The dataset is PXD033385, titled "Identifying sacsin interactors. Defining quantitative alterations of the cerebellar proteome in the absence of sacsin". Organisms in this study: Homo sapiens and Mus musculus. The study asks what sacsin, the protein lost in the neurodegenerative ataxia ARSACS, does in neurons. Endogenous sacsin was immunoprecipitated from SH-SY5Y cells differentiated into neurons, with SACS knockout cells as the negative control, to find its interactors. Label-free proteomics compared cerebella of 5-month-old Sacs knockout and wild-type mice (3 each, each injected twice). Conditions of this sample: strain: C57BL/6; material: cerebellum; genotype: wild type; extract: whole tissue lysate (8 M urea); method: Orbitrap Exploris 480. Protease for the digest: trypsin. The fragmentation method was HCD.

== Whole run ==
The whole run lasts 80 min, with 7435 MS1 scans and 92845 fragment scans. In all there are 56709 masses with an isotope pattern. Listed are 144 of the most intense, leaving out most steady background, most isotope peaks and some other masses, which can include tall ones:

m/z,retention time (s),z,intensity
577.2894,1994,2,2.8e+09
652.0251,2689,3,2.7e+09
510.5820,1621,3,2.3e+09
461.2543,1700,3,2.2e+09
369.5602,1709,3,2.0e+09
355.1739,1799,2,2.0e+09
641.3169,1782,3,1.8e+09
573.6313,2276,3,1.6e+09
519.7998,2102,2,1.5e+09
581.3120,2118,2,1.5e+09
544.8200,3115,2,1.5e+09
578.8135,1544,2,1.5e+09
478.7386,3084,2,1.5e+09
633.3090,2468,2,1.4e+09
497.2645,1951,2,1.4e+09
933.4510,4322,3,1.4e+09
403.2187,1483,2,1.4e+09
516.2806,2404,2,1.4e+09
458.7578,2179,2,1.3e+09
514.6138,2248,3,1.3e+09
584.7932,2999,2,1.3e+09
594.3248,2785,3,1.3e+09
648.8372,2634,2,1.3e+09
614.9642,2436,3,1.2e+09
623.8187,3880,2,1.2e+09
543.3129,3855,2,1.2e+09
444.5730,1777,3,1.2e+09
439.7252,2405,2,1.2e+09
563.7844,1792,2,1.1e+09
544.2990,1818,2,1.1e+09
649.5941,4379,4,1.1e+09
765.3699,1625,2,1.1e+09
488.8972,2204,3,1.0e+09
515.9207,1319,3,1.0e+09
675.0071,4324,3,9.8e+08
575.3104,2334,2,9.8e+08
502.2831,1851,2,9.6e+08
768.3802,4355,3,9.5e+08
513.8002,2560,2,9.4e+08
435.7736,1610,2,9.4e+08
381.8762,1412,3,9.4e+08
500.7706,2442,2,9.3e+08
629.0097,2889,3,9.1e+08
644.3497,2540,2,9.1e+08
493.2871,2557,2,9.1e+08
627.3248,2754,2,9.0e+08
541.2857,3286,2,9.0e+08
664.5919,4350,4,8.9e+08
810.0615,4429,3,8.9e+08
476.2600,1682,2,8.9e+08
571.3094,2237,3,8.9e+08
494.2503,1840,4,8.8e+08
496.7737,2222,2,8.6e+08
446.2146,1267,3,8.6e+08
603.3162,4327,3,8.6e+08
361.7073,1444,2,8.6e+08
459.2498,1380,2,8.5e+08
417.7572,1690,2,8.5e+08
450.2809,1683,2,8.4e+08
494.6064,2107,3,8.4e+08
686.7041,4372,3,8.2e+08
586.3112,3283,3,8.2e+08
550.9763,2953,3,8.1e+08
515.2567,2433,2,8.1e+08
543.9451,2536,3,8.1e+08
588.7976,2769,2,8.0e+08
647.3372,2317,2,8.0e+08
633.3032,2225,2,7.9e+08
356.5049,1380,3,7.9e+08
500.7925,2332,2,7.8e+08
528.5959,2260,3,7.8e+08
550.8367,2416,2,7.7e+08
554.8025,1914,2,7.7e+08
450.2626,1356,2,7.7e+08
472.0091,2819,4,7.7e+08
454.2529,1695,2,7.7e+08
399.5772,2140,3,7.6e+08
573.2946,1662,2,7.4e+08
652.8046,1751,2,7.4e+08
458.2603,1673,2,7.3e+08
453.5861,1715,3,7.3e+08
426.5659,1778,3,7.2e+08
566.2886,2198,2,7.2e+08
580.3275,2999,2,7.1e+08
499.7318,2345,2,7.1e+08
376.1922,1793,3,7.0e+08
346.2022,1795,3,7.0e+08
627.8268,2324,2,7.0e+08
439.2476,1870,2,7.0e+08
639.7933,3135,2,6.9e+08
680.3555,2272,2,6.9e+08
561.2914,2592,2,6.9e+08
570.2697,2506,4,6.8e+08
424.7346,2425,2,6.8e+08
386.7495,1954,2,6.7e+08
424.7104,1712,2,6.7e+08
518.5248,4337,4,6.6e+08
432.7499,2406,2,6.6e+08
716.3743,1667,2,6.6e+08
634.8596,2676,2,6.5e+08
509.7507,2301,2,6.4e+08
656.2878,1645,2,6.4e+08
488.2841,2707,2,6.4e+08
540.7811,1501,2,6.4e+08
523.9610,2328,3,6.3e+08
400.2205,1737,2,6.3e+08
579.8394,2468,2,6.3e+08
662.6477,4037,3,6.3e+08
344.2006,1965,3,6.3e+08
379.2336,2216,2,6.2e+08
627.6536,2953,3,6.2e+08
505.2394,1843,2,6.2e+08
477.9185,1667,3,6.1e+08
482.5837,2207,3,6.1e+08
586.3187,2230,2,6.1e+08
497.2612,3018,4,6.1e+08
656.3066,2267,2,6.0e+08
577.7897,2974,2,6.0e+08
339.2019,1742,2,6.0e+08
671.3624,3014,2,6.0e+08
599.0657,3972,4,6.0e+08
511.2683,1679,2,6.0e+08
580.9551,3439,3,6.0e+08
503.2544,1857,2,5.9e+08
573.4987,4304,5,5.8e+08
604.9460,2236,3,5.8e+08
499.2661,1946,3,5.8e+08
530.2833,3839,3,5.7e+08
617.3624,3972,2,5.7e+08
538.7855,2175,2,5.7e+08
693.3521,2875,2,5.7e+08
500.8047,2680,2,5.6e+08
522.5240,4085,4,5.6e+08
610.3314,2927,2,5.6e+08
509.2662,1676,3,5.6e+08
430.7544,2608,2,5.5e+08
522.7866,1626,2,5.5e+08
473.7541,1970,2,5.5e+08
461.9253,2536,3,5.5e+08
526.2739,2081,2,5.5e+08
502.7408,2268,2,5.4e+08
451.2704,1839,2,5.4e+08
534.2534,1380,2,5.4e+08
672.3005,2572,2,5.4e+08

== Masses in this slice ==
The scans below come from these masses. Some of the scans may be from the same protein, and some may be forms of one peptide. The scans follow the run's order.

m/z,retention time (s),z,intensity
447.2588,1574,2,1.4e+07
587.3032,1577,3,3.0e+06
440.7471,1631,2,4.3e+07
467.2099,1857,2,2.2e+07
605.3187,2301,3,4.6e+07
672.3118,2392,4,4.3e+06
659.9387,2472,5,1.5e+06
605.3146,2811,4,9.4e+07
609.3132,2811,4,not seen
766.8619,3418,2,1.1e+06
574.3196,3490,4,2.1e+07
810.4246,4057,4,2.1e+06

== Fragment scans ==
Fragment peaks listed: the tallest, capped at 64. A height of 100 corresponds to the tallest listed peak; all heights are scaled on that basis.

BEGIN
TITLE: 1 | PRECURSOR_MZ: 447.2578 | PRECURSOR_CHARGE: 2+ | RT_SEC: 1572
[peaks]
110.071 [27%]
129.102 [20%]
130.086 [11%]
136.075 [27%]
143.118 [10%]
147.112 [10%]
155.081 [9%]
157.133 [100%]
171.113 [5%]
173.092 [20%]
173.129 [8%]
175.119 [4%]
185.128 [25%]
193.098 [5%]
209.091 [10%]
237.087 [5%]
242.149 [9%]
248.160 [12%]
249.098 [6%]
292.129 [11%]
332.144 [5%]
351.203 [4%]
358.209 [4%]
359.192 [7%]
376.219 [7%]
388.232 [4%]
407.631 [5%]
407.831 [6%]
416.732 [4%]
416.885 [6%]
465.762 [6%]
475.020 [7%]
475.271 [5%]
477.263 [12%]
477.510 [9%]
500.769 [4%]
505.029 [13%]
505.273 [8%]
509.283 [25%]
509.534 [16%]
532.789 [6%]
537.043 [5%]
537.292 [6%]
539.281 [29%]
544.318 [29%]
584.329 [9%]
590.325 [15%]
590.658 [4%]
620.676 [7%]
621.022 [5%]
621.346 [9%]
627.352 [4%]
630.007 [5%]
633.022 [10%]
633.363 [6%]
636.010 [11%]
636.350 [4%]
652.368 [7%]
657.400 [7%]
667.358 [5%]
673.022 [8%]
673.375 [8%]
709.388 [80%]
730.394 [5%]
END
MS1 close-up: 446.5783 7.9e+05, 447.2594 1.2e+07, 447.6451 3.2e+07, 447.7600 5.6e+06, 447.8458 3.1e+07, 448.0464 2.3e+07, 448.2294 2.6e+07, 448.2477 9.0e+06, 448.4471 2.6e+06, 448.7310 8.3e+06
Possible peptides:
1. ALGIYQTK (99%)
Source protein: Kinesin light chain 1 (Klc1, O88447)
Ions assigned:
129.102,y1-H2O
130.086,y1-NH3
136.075,immonium Y
143.118,int LG-CO
147.112,y1
157.133,a2
171.113,int LG
185.128,b2
242.149,b3
248.160,y2
292.129,int YQ
358.209,y3-H2O
359.192,y3-NH3
376.219,y3
539.281,y4
652.368,y5
709.388,y6

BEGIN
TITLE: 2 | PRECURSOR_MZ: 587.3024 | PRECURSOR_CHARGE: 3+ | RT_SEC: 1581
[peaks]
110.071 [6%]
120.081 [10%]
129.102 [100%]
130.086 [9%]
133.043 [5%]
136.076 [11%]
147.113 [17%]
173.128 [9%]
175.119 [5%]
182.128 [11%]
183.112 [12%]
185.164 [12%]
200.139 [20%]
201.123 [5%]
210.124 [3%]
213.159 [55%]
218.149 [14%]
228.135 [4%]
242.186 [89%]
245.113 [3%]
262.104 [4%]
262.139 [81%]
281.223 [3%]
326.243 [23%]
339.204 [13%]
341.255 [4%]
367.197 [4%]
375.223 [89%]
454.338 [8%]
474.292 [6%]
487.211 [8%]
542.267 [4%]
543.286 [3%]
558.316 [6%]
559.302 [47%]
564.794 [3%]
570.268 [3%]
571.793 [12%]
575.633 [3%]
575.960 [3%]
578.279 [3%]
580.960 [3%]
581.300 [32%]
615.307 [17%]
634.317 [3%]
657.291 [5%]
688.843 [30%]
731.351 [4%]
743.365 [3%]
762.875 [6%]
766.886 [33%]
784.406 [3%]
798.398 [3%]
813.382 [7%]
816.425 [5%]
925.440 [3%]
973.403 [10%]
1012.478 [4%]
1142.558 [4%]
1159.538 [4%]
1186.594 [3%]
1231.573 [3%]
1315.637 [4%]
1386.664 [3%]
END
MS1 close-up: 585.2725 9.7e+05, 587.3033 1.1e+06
Possible peptides:
1. QVGVFSPARSPGTEEAK (99%)
Source protein: [F-actin]-monooxygenase MICAL3 (Mical3, Q8CJ19)
Ions assigned:
120.081,immonium F
129.102,y1-H2O
130.086,y1-NH3
147.113,y1
200.139,a2
201.123,y2-NH3
210.124,b2-H2O
218.149,y2
228.135,b2
367.197,b4-NH3
571.793,y11²⁺
581.300,parent-H2O³⁺
615.307,y12²⁺
688.843,y13²⁺
731.351,y7
762.875,b15-H2O²⁺
766.886,y15²⁺
798.398,b16-H2O²⁺
816.425,y16²⁺
1142.558,y11

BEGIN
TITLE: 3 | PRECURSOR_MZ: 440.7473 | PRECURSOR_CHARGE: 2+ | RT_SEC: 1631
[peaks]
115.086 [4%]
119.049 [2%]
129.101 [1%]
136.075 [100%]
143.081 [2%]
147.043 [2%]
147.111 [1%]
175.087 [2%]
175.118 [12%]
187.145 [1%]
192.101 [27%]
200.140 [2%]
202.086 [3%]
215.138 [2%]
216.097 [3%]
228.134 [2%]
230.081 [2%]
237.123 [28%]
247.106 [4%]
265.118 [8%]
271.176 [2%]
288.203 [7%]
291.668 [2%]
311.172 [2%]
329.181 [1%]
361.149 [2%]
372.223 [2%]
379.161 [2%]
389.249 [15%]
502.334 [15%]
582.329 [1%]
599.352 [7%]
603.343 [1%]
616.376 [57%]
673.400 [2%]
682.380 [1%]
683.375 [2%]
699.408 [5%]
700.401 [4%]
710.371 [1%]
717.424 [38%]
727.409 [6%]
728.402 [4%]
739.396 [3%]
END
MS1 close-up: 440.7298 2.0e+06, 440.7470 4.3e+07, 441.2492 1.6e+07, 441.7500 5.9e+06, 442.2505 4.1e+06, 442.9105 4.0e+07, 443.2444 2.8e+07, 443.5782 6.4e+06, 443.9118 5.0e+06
Possible peptides:
1. YTNLTLR (99%)
Source protein: WD repeat-containing protein 1 (Wdr1, O88342)
Ions assigned:
136.075,immonium Y
175.118,y1
187.145,int LT-CO
200.140,int NL-CO
215.138,int LT
216.097,int TN
228.134,int NL
237.123,a2
247.106,b2-H2O
265.118,b2
271.176,y2-NH3
288.203,y2
311.172,int TNL-H2O
329.181,int TNL
361.149,b3-H2O
372.223,y3-NH3
379.161,b3
389.249,y3
502.334,y4
599.352,y5-NH3
616.376,y5
699.408,y6-H2O
700.401,y6-NH3
717.424,y6

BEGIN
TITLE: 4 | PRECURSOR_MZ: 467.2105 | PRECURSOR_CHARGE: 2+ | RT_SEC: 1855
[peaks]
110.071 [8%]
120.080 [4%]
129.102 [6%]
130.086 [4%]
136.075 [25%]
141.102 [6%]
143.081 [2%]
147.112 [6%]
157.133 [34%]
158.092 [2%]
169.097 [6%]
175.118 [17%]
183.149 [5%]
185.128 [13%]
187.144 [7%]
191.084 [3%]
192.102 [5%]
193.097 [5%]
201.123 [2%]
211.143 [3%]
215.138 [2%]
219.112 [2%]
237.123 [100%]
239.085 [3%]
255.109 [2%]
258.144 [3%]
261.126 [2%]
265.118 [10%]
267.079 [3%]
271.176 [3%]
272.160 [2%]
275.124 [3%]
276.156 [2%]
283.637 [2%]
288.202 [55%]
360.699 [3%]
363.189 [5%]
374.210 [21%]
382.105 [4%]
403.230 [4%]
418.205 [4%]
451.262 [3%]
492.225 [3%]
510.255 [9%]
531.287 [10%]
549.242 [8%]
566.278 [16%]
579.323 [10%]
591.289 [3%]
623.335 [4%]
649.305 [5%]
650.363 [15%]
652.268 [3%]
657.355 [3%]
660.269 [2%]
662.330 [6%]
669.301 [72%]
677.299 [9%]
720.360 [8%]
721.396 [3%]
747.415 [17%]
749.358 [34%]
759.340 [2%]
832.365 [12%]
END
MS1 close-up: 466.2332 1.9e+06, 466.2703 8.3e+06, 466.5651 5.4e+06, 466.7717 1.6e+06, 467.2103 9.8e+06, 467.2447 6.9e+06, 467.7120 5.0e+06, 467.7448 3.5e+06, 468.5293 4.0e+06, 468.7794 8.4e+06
Possible peptides:
1. TYCYDLR (98%)
Source protein: Mitochondrial carrier homolog 2 (Mtch2, Q791V5)
Ions assigned:
136.075,immonium Y
158.092,y1-NH3
175.118,y1
237.123,a2
239.085,int YC-CO
265.118,b2
267.079,int YC
271.176,y2-NH3
288.202,y2
382.105,int CYD
403.230,y3
669.301,y5
832.365,y6

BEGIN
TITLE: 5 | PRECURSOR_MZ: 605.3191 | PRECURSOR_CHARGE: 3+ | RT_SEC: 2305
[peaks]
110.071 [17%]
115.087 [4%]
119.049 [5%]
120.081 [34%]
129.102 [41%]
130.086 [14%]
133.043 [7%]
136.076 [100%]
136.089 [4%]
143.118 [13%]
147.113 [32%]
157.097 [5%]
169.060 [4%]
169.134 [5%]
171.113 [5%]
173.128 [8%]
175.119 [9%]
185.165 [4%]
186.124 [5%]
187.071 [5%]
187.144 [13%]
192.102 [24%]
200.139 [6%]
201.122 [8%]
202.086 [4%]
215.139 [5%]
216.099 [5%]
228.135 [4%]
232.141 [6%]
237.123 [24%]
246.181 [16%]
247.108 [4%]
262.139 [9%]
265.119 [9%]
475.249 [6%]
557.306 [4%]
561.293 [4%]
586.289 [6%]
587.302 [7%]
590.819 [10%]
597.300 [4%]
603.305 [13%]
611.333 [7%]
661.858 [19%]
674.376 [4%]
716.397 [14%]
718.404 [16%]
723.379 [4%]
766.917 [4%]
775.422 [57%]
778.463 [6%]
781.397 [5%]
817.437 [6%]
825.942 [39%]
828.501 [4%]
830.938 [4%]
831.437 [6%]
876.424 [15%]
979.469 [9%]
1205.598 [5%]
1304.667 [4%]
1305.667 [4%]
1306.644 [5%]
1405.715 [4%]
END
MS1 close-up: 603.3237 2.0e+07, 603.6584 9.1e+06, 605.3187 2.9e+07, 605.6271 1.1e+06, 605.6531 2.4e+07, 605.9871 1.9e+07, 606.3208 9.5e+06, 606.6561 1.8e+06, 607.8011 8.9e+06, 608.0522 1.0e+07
Possible peptides:
1. YTNLTLRDYSGQGVVK (99%)
Source protein: WD repeat-containing protein 1 (Wdr1, O88342)
Ions assigned:
129.102,y1-H2O
130.086,y1-NH3
136.076,immonium Y
147.113,y1
157.097,int GV
173.128,y3²⁺
187.144,int LT-CO
200.139,int NL-CO
215.139,int LT
216.099,int TN
228.135,int NL
237.123,a2
246.181,y2
247.108,b2-H2O
265.119,b2
611.333,y11²⁺
661.858,y12²⁺
674.376,y7
718.404,y13²⁺
775.422,y14²⁺
817.437,y15-NH3²⁺
825.942,y15²⁺
1305.667,y12-NH3

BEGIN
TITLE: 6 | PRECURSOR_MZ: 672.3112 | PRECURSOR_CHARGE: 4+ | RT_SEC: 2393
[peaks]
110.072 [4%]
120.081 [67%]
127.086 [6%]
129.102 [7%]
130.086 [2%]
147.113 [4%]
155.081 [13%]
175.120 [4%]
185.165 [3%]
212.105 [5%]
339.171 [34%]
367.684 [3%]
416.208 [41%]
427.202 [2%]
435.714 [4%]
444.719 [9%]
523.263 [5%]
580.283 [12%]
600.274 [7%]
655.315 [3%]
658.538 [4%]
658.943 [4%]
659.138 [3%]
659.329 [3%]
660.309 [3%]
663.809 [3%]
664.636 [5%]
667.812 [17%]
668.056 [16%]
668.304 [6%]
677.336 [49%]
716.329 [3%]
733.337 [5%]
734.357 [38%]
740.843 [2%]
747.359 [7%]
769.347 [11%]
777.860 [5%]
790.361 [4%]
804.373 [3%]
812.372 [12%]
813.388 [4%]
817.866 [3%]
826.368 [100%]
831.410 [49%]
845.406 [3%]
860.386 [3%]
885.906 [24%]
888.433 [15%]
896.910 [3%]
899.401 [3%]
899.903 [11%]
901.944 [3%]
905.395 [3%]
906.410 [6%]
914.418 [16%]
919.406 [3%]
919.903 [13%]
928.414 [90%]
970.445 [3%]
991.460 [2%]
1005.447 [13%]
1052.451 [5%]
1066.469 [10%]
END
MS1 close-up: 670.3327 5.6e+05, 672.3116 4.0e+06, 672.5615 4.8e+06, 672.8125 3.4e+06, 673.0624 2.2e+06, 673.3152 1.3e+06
Possible peptides:
1. SGR[Methyl]GGNFGFGDSRGGGGNFGPGPGSNFR (70%)
2. SGRGGNFGFGDSR[Methyl]GGGGNFGPGPGSNFR (5%)
These differ only in where the modification sits.
Source protein: Heterogeneous nuclear ribonucleoproteins A2/B1 (Hnrnpa2b1, O88569), if the peptide is right
Ions assigned (best match):
120.081,immonium F
127.086,int GP-CO
155.081,int GP
175.120,y1
212.105,int GPG
339.171,y6²⁺
367.684,y7²⁺
416.208,y8²⁺
435.714,y9-H2O²⁺
444.719,y9²⁺
523.263,y4
580.283,y5
600.274,b19³⁺
659.329,y6-H2O
660.309,y6-NH3
667.812,parent-H2O⁴⁺
668.056,parent-NH3⁴⁺
668.304,parent-NH3⁴⁺+i
677.336,y6
734.357,y7
740.843,b16²⁺
747.359,b8
769.347,b17²⁺
826.368,b18²⁺
831.410,y8
888.433,y9
896.910,y19²⁺
899.903,b19²⁺
919.406,b20-H2O²⁺
919.903,b20-NH3²⁺
928.414,b20²⁺
970.445,y20²⁺
1005.447,b22²⁺
1066.469,b11

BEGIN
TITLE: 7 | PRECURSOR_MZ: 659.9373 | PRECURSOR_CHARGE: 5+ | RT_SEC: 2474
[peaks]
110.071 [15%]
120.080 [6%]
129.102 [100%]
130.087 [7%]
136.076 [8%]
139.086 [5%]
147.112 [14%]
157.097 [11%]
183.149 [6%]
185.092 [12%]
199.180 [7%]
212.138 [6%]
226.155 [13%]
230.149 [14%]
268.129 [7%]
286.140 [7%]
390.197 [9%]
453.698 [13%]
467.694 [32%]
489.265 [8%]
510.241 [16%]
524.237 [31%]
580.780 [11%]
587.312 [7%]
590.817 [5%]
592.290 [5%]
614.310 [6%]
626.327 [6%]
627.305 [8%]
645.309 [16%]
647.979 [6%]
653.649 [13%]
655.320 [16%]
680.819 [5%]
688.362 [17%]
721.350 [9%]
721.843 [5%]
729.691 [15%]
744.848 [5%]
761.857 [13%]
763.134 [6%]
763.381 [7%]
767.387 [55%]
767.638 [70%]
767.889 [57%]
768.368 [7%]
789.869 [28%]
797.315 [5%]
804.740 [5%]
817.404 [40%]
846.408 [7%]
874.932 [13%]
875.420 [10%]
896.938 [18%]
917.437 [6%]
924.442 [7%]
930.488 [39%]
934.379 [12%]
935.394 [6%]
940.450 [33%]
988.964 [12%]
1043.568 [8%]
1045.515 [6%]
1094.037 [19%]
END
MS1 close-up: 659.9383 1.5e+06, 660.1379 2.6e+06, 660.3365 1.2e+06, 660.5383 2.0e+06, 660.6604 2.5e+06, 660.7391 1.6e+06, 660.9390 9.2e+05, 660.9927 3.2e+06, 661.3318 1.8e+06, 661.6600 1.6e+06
Possible peptides:
1. TKPSSHFVPKPIEVC[Carbamidomethyl]MYREPSLHEIGEK (90%)
Source protein: Fibroblast growth factor 12 (Fgf12, P61329)
Ions assigned:
110.071,immonium H
120.080,immonium F
129.102,y1-H2O
130.087,y1-NH3
136.076,immonium Y
147.112,y1
212.138,b2-H2O
230.149,b2
729.691,y18³⁺
767.387,b7-H2O
768.368,b7-NH3
804.740,y20³⁺
924.442,y15²⁺
988.964,y16²⁺
1045.515,y17²⁺
1094.037,y18²⁺

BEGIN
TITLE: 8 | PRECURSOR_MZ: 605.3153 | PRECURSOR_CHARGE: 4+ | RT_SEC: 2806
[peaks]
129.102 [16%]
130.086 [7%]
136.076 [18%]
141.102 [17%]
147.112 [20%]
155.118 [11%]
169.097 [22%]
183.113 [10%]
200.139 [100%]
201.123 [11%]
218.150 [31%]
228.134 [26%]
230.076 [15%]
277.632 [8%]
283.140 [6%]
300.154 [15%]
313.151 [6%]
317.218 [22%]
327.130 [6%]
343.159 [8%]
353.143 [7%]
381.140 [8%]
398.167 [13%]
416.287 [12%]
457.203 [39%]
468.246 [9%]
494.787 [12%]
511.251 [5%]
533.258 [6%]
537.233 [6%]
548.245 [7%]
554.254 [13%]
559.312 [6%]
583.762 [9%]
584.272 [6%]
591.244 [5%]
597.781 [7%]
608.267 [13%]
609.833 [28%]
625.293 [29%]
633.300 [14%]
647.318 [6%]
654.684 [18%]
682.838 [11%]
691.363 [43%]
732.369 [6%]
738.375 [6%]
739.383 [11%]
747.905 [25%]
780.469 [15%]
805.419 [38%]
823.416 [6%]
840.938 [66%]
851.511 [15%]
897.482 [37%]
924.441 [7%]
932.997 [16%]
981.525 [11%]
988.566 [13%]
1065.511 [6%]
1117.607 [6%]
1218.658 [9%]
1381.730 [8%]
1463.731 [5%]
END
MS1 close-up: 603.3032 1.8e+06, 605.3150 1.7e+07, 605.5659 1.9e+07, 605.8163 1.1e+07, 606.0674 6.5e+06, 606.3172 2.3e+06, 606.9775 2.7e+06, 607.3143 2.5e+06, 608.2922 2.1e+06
Possible peptides:
1. NIDNPALADIYTEHAHQVVVAK (50%)
2. NIDNPAIADIYTEHAHQVVVAK (50%)
I/L variants: identical fragment masses.
Source protein: WD repeat-containing protein 1 (Wdr1, O88342)
Ions assigned (best match):
129.102,y1-H2O
130.086,y1-NH3
136.076,immonium Y
141.102,int PA-CO
147.112,y1
169.097,int PA
200.139,a2
201.123,y2-NH3
218.150,y2
228.134,b2
230.076,int DN
283.140,int NPA
300.154,int LAD
317.218,y3
327.130,int DNP
343.159,b3
398.167,int DNPA
416.287,y4
457.203,b4
468.246,int PALAD
494.787,y9²⁺
537.233,b5-NH3
554.254,b5
559.312,y10²⁺
608.267,b6-NH3
609.833,y11²⁺
625.293,b6
654.684,y18³⁺
691.363,y12²⁺
738.375,b7
747.905,y13²⁺
780.469,y7
805.419,y14²⁺
840.938,y15²⁺
851.511,y8
897.482,y16²⁺
924.441,b9
932.997,y17²⁺
981.525,y18²⁺
988.566,y9
1117.607,y10
1218.658,y11
1381.730,y12

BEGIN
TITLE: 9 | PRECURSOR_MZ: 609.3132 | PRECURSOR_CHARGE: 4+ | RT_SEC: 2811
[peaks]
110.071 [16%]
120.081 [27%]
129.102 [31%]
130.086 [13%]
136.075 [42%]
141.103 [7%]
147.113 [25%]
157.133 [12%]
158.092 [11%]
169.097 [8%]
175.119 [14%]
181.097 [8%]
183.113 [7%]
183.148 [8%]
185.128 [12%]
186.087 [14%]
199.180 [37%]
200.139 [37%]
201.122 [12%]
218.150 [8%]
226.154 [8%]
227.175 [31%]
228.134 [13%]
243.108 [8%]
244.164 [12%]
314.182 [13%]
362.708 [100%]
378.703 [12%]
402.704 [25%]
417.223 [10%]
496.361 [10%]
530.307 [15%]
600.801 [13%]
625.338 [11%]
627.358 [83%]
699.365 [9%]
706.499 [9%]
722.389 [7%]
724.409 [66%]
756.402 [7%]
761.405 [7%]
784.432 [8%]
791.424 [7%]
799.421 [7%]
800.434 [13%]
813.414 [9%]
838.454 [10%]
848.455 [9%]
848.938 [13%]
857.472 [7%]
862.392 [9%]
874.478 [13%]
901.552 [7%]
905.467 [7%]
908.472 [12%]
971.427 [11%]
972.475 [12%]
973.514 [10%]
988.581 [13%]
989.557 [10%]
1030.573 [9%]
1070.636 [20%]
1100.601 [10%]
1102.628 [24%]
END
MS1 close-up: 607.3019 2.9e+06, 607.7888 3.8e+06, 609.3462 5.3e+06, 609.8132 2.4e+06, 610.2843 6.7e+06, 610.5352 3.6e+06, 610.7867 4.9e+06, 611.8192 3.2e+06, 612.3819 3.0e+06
Possible peptides:
1. NIDNPAIADIYTEH[Oxidation]AHQVVVAK (20%)
2. NIDNPALADIYTEHAH[Oxidation]QVVVAK (10%)
3. NIDNPALADIYTEH[Oxidation]AHQVVVAK (10%)
Source protein: WD repeat-containing protein 1 (Wdr1, O88342), if the peptide is right
Ions assigned (best match):
110.071,immonium H
129.102,y1-H2O
130.086,y1-NH3
136.075,immonium Y
147.113,y1
200.139,a2
201.122,y2-NH3
218.150,y2
228.134,b2
699.365,y12²⁺
813.414,y14²⁺
848.938,y15²⁺
905.467,y16²⁺

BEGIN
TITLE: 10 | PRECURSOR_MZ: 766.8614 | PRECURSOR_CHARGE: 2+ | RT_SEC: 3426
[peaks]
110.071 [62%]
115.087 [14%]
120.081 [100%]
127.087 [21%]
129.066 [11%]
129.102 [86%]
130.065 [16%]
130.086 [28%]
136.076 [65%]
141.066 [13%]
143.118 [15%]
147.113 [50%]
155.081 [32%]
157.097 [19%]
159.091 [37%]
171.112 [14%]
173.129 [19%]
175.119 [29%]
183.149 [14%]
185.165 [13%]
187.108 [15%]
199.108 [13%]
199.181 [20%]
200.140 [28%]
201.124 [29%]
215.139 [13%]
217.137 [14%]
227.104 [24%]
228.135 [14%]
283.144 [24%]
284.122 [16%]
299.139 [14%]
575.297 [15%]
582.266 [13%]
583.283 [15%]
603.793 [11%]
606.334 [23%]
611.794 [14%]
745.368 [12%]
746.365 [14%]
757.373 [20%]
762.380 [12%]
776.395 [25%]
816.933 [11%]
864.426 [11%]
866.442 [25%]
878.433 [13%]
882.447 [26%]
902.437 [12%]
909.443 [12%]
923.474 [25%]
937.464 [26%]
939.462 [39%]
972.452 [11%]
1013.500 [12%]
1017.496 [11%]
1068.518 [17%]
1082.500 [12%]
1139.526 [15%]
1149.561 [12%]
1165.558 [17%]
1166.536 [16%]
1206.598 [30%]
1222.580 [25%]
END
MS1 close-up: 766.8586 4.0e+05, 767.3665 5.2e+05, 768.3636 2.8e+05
Possible peptides:
1. FYGPEGP[Oxidation]YGVFAGR (70%)
Source protein: Membrane-associated progesterone receptor component 1 (Pgrmc1, O55022), if the peptide is right
Ions assigned:
120.081,immonium F
136.076,immonium Y
175.119,y1
283.144,a2
284.122,int GPE
583.283,y11²⁺
606.334,y6
611.794,y12²⁺
882.447,y8
939.462,y9
1068.518,y10
1165.558,y11
1222.580,y12

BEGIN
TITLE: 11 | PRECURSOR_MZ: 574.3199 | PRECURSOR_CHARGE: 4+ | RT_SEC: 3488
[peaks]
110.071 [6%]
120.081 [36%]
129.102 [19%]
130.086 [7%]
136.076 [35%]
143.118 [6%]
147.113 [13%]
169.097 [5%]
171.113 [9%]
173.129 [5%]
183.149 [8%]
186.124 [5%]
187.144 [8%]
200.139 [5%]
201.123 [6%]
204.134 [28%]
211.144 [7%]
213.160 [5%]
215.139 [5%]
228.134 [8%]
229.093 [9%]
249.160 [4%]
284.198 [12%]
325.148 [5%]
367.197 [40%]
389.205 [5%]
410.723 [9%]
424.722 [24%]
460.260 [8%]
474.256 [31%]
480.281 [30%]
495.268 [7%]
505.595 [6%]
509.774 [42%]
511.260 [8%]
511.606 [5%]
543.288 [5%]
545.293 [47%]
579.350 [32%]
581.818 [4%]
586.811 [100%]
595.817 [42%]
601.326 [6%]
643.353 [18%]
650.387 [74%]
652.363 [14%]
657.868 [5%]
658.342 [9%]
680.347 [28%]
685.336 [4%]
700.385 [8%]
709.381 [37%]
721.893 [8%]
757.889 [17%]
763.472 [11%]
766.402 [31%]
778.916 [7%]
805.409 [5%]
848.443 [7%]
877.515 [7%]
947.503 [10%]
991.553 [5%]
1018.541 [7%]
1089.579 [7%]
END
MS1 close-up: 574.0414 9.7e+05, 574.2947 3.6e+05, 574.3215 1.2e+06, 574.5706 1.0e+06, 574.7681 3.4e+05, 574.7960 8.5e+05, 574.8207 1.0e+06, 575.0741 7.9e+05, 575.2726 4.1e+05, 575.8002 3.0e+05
Possible peptides:
1. TLGRDHPAVAATLNNLAVLYGK (99%)
Source protein: Kinesin light chain 1 (Klc1, O88447) (or a close relative)
Ions assigned:
110.071,immonium H
129.102,y1-H2O
130.086,y1-NH3
136.076,immonium Y
143.118,int LG-CO
147.113,y1
169.097,int PA
171.113,int LG
186.124,y2-H2O
187.144,a2
200.139,int LN-CO
204.134,y2
213.160,int VL
215.139,b2
228.134,int LN
229.093,int NN
284.198,int LAV
367.197,y3
389.205,b7²⁺
424.722,b8²⁺
474.256,b9²⁺
480.281,y4
509.774,b10²⁺
543.288,b5
545.293,b11²⁺
579.350,y5
586.811,b12-H2O²⁺
595.817,b12²⁺
650.387,y6
652.363,b13²⁺
680.347,b6
709.381,b14²⁺
757.889,b15-NH3²⁺
763.472,y7
766.402,b15²⁺
848.443,b8
877.515,y8
947.503,b9
991.553,y9
1018.541,b10
1089.579,b11

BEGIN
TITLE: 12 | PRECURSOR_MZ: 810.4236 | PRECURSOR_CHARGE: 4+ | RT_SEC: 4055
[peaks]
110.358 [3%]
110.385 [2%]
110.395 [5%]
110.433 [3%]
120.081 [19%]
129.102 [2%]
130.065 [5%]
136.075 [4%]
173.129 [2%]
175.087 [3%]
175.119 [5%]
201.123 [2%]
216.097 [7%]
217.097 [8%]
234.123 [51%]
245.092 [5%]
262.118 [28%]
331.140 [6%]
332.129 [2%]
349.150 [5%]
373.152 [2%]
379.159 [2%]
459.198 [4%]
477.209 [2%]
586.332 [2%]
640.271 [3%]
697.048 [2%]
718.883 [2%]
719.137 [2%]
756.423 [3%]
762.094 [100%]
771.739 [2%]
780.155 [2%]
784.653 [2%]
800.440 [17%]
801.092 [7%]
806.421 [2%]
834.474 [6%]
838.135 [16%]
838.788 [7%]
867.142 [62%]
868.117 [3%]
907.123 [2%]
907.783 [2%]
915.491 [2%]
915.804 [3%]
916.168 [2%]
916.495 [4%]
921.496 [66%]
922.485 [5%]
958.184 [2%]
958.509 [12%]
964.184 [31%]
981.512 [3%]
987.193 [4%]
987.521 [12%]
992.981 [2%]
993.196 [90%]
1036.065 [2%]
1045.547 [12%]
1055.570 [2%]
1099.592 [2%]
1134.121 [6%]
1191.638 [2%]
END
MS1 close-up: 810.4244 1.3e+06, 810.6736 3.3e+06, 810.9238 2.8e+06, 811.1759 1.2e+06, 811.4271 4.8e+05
Possible peptides:
1. NFSQYSIDPVTRYPNININFLRPSQVR (90%)
Source protein: [F-actin]-monooxygenase MICAL3 (Mical3, Q8CJ19)
Ions assigned:
120.081,immonium F
136.075,immonium Y
173.129,int SI-CO
175.119,y1
201.123,int SI
216.097,int SQ
234.123,a2
245.092,b2-NH3
262.118,b2
331.140,b3-H2O
332.129,b3-NH3
349.150,b3
379.159,int SQY
459.198,b4-H2O
477.209,b4
586.332,y5
640.271,b5
762.094,y19³⁺
800.440,y20³⁺
834.474,y14²⁺
838.135,y21³⁺
867.142,y22³⁺
921.496,y23³⁺
964.184,y24³⁺
993.196,y25³⁺
1036.065,y17-NH3²⁺
1099.592,y9-NH3
1134.121,y19-NH3²⁺
1191.638,y20-NH3²⁺

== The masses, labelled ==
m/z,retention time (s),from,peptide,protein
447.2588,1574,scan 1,ALGIYQTK,Klc1
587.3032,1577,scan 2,QVGVFSPARSPGTEEAK,Mical3
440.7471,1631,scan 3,YTNLTLR,Wdr1
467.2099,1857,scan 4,TYCYDLR,Mtch2
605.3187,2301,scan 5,YTNLTLRDYSGQGVVK,Wdr1
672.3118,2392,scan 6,SGR[Methyl]GGNFGFGDSRGGGGNFGPGPGSNFR (uncertain),"Hnrnpa2b1, if the peptide is right"
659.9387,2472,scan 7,TKPSSHFVPKPIEVC[Carbamidomethyl]MYREPSLHEIGEK,Fgf12
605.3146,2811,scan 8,NIDNPALADIYTEHAHQVVVAK (I or L uncertain),Wdr1
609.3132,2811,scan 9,NIDNPAIADIYTEH[Oxidation]AHQVVVAK (only a guess),"Wdr1, if the peptide is right"
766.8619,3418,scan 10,FYGPEGP[Oxidation]YGVFAGR (uncertain),"Pgrmc1, if the peptide is right"
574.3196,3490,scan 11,TLGRDHPAVAATLNNLAVLYGK,Klc1 (or a close relative)
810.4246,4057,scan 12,NFSQYSIDPVTRYPNININFLRPSQVR,Mical3

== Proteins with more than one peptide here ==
- Scans 1 and 11: 2 peptides of Kinesin light chain 1 (Klc1, O88447). These scans cover residues 286-307 and 363-370 of its 541 residues. 1 of the peptides could also come from a close relative.
- Scans 2 and 12: 2 peptides of [F-actin]-monooxygenase MICAL3 (Mical3, Q8CJ19). These scans cover residues 459-485 and 1162-1178 of its 1993 residues.
- Scans 3, 5 and 8: 3 peptides of WD repeat-containing protein 1 (Wdr1, O88342). These scans cover residues 44-65 and 390-405 of its 606 residues. Scan 9 may belong here too.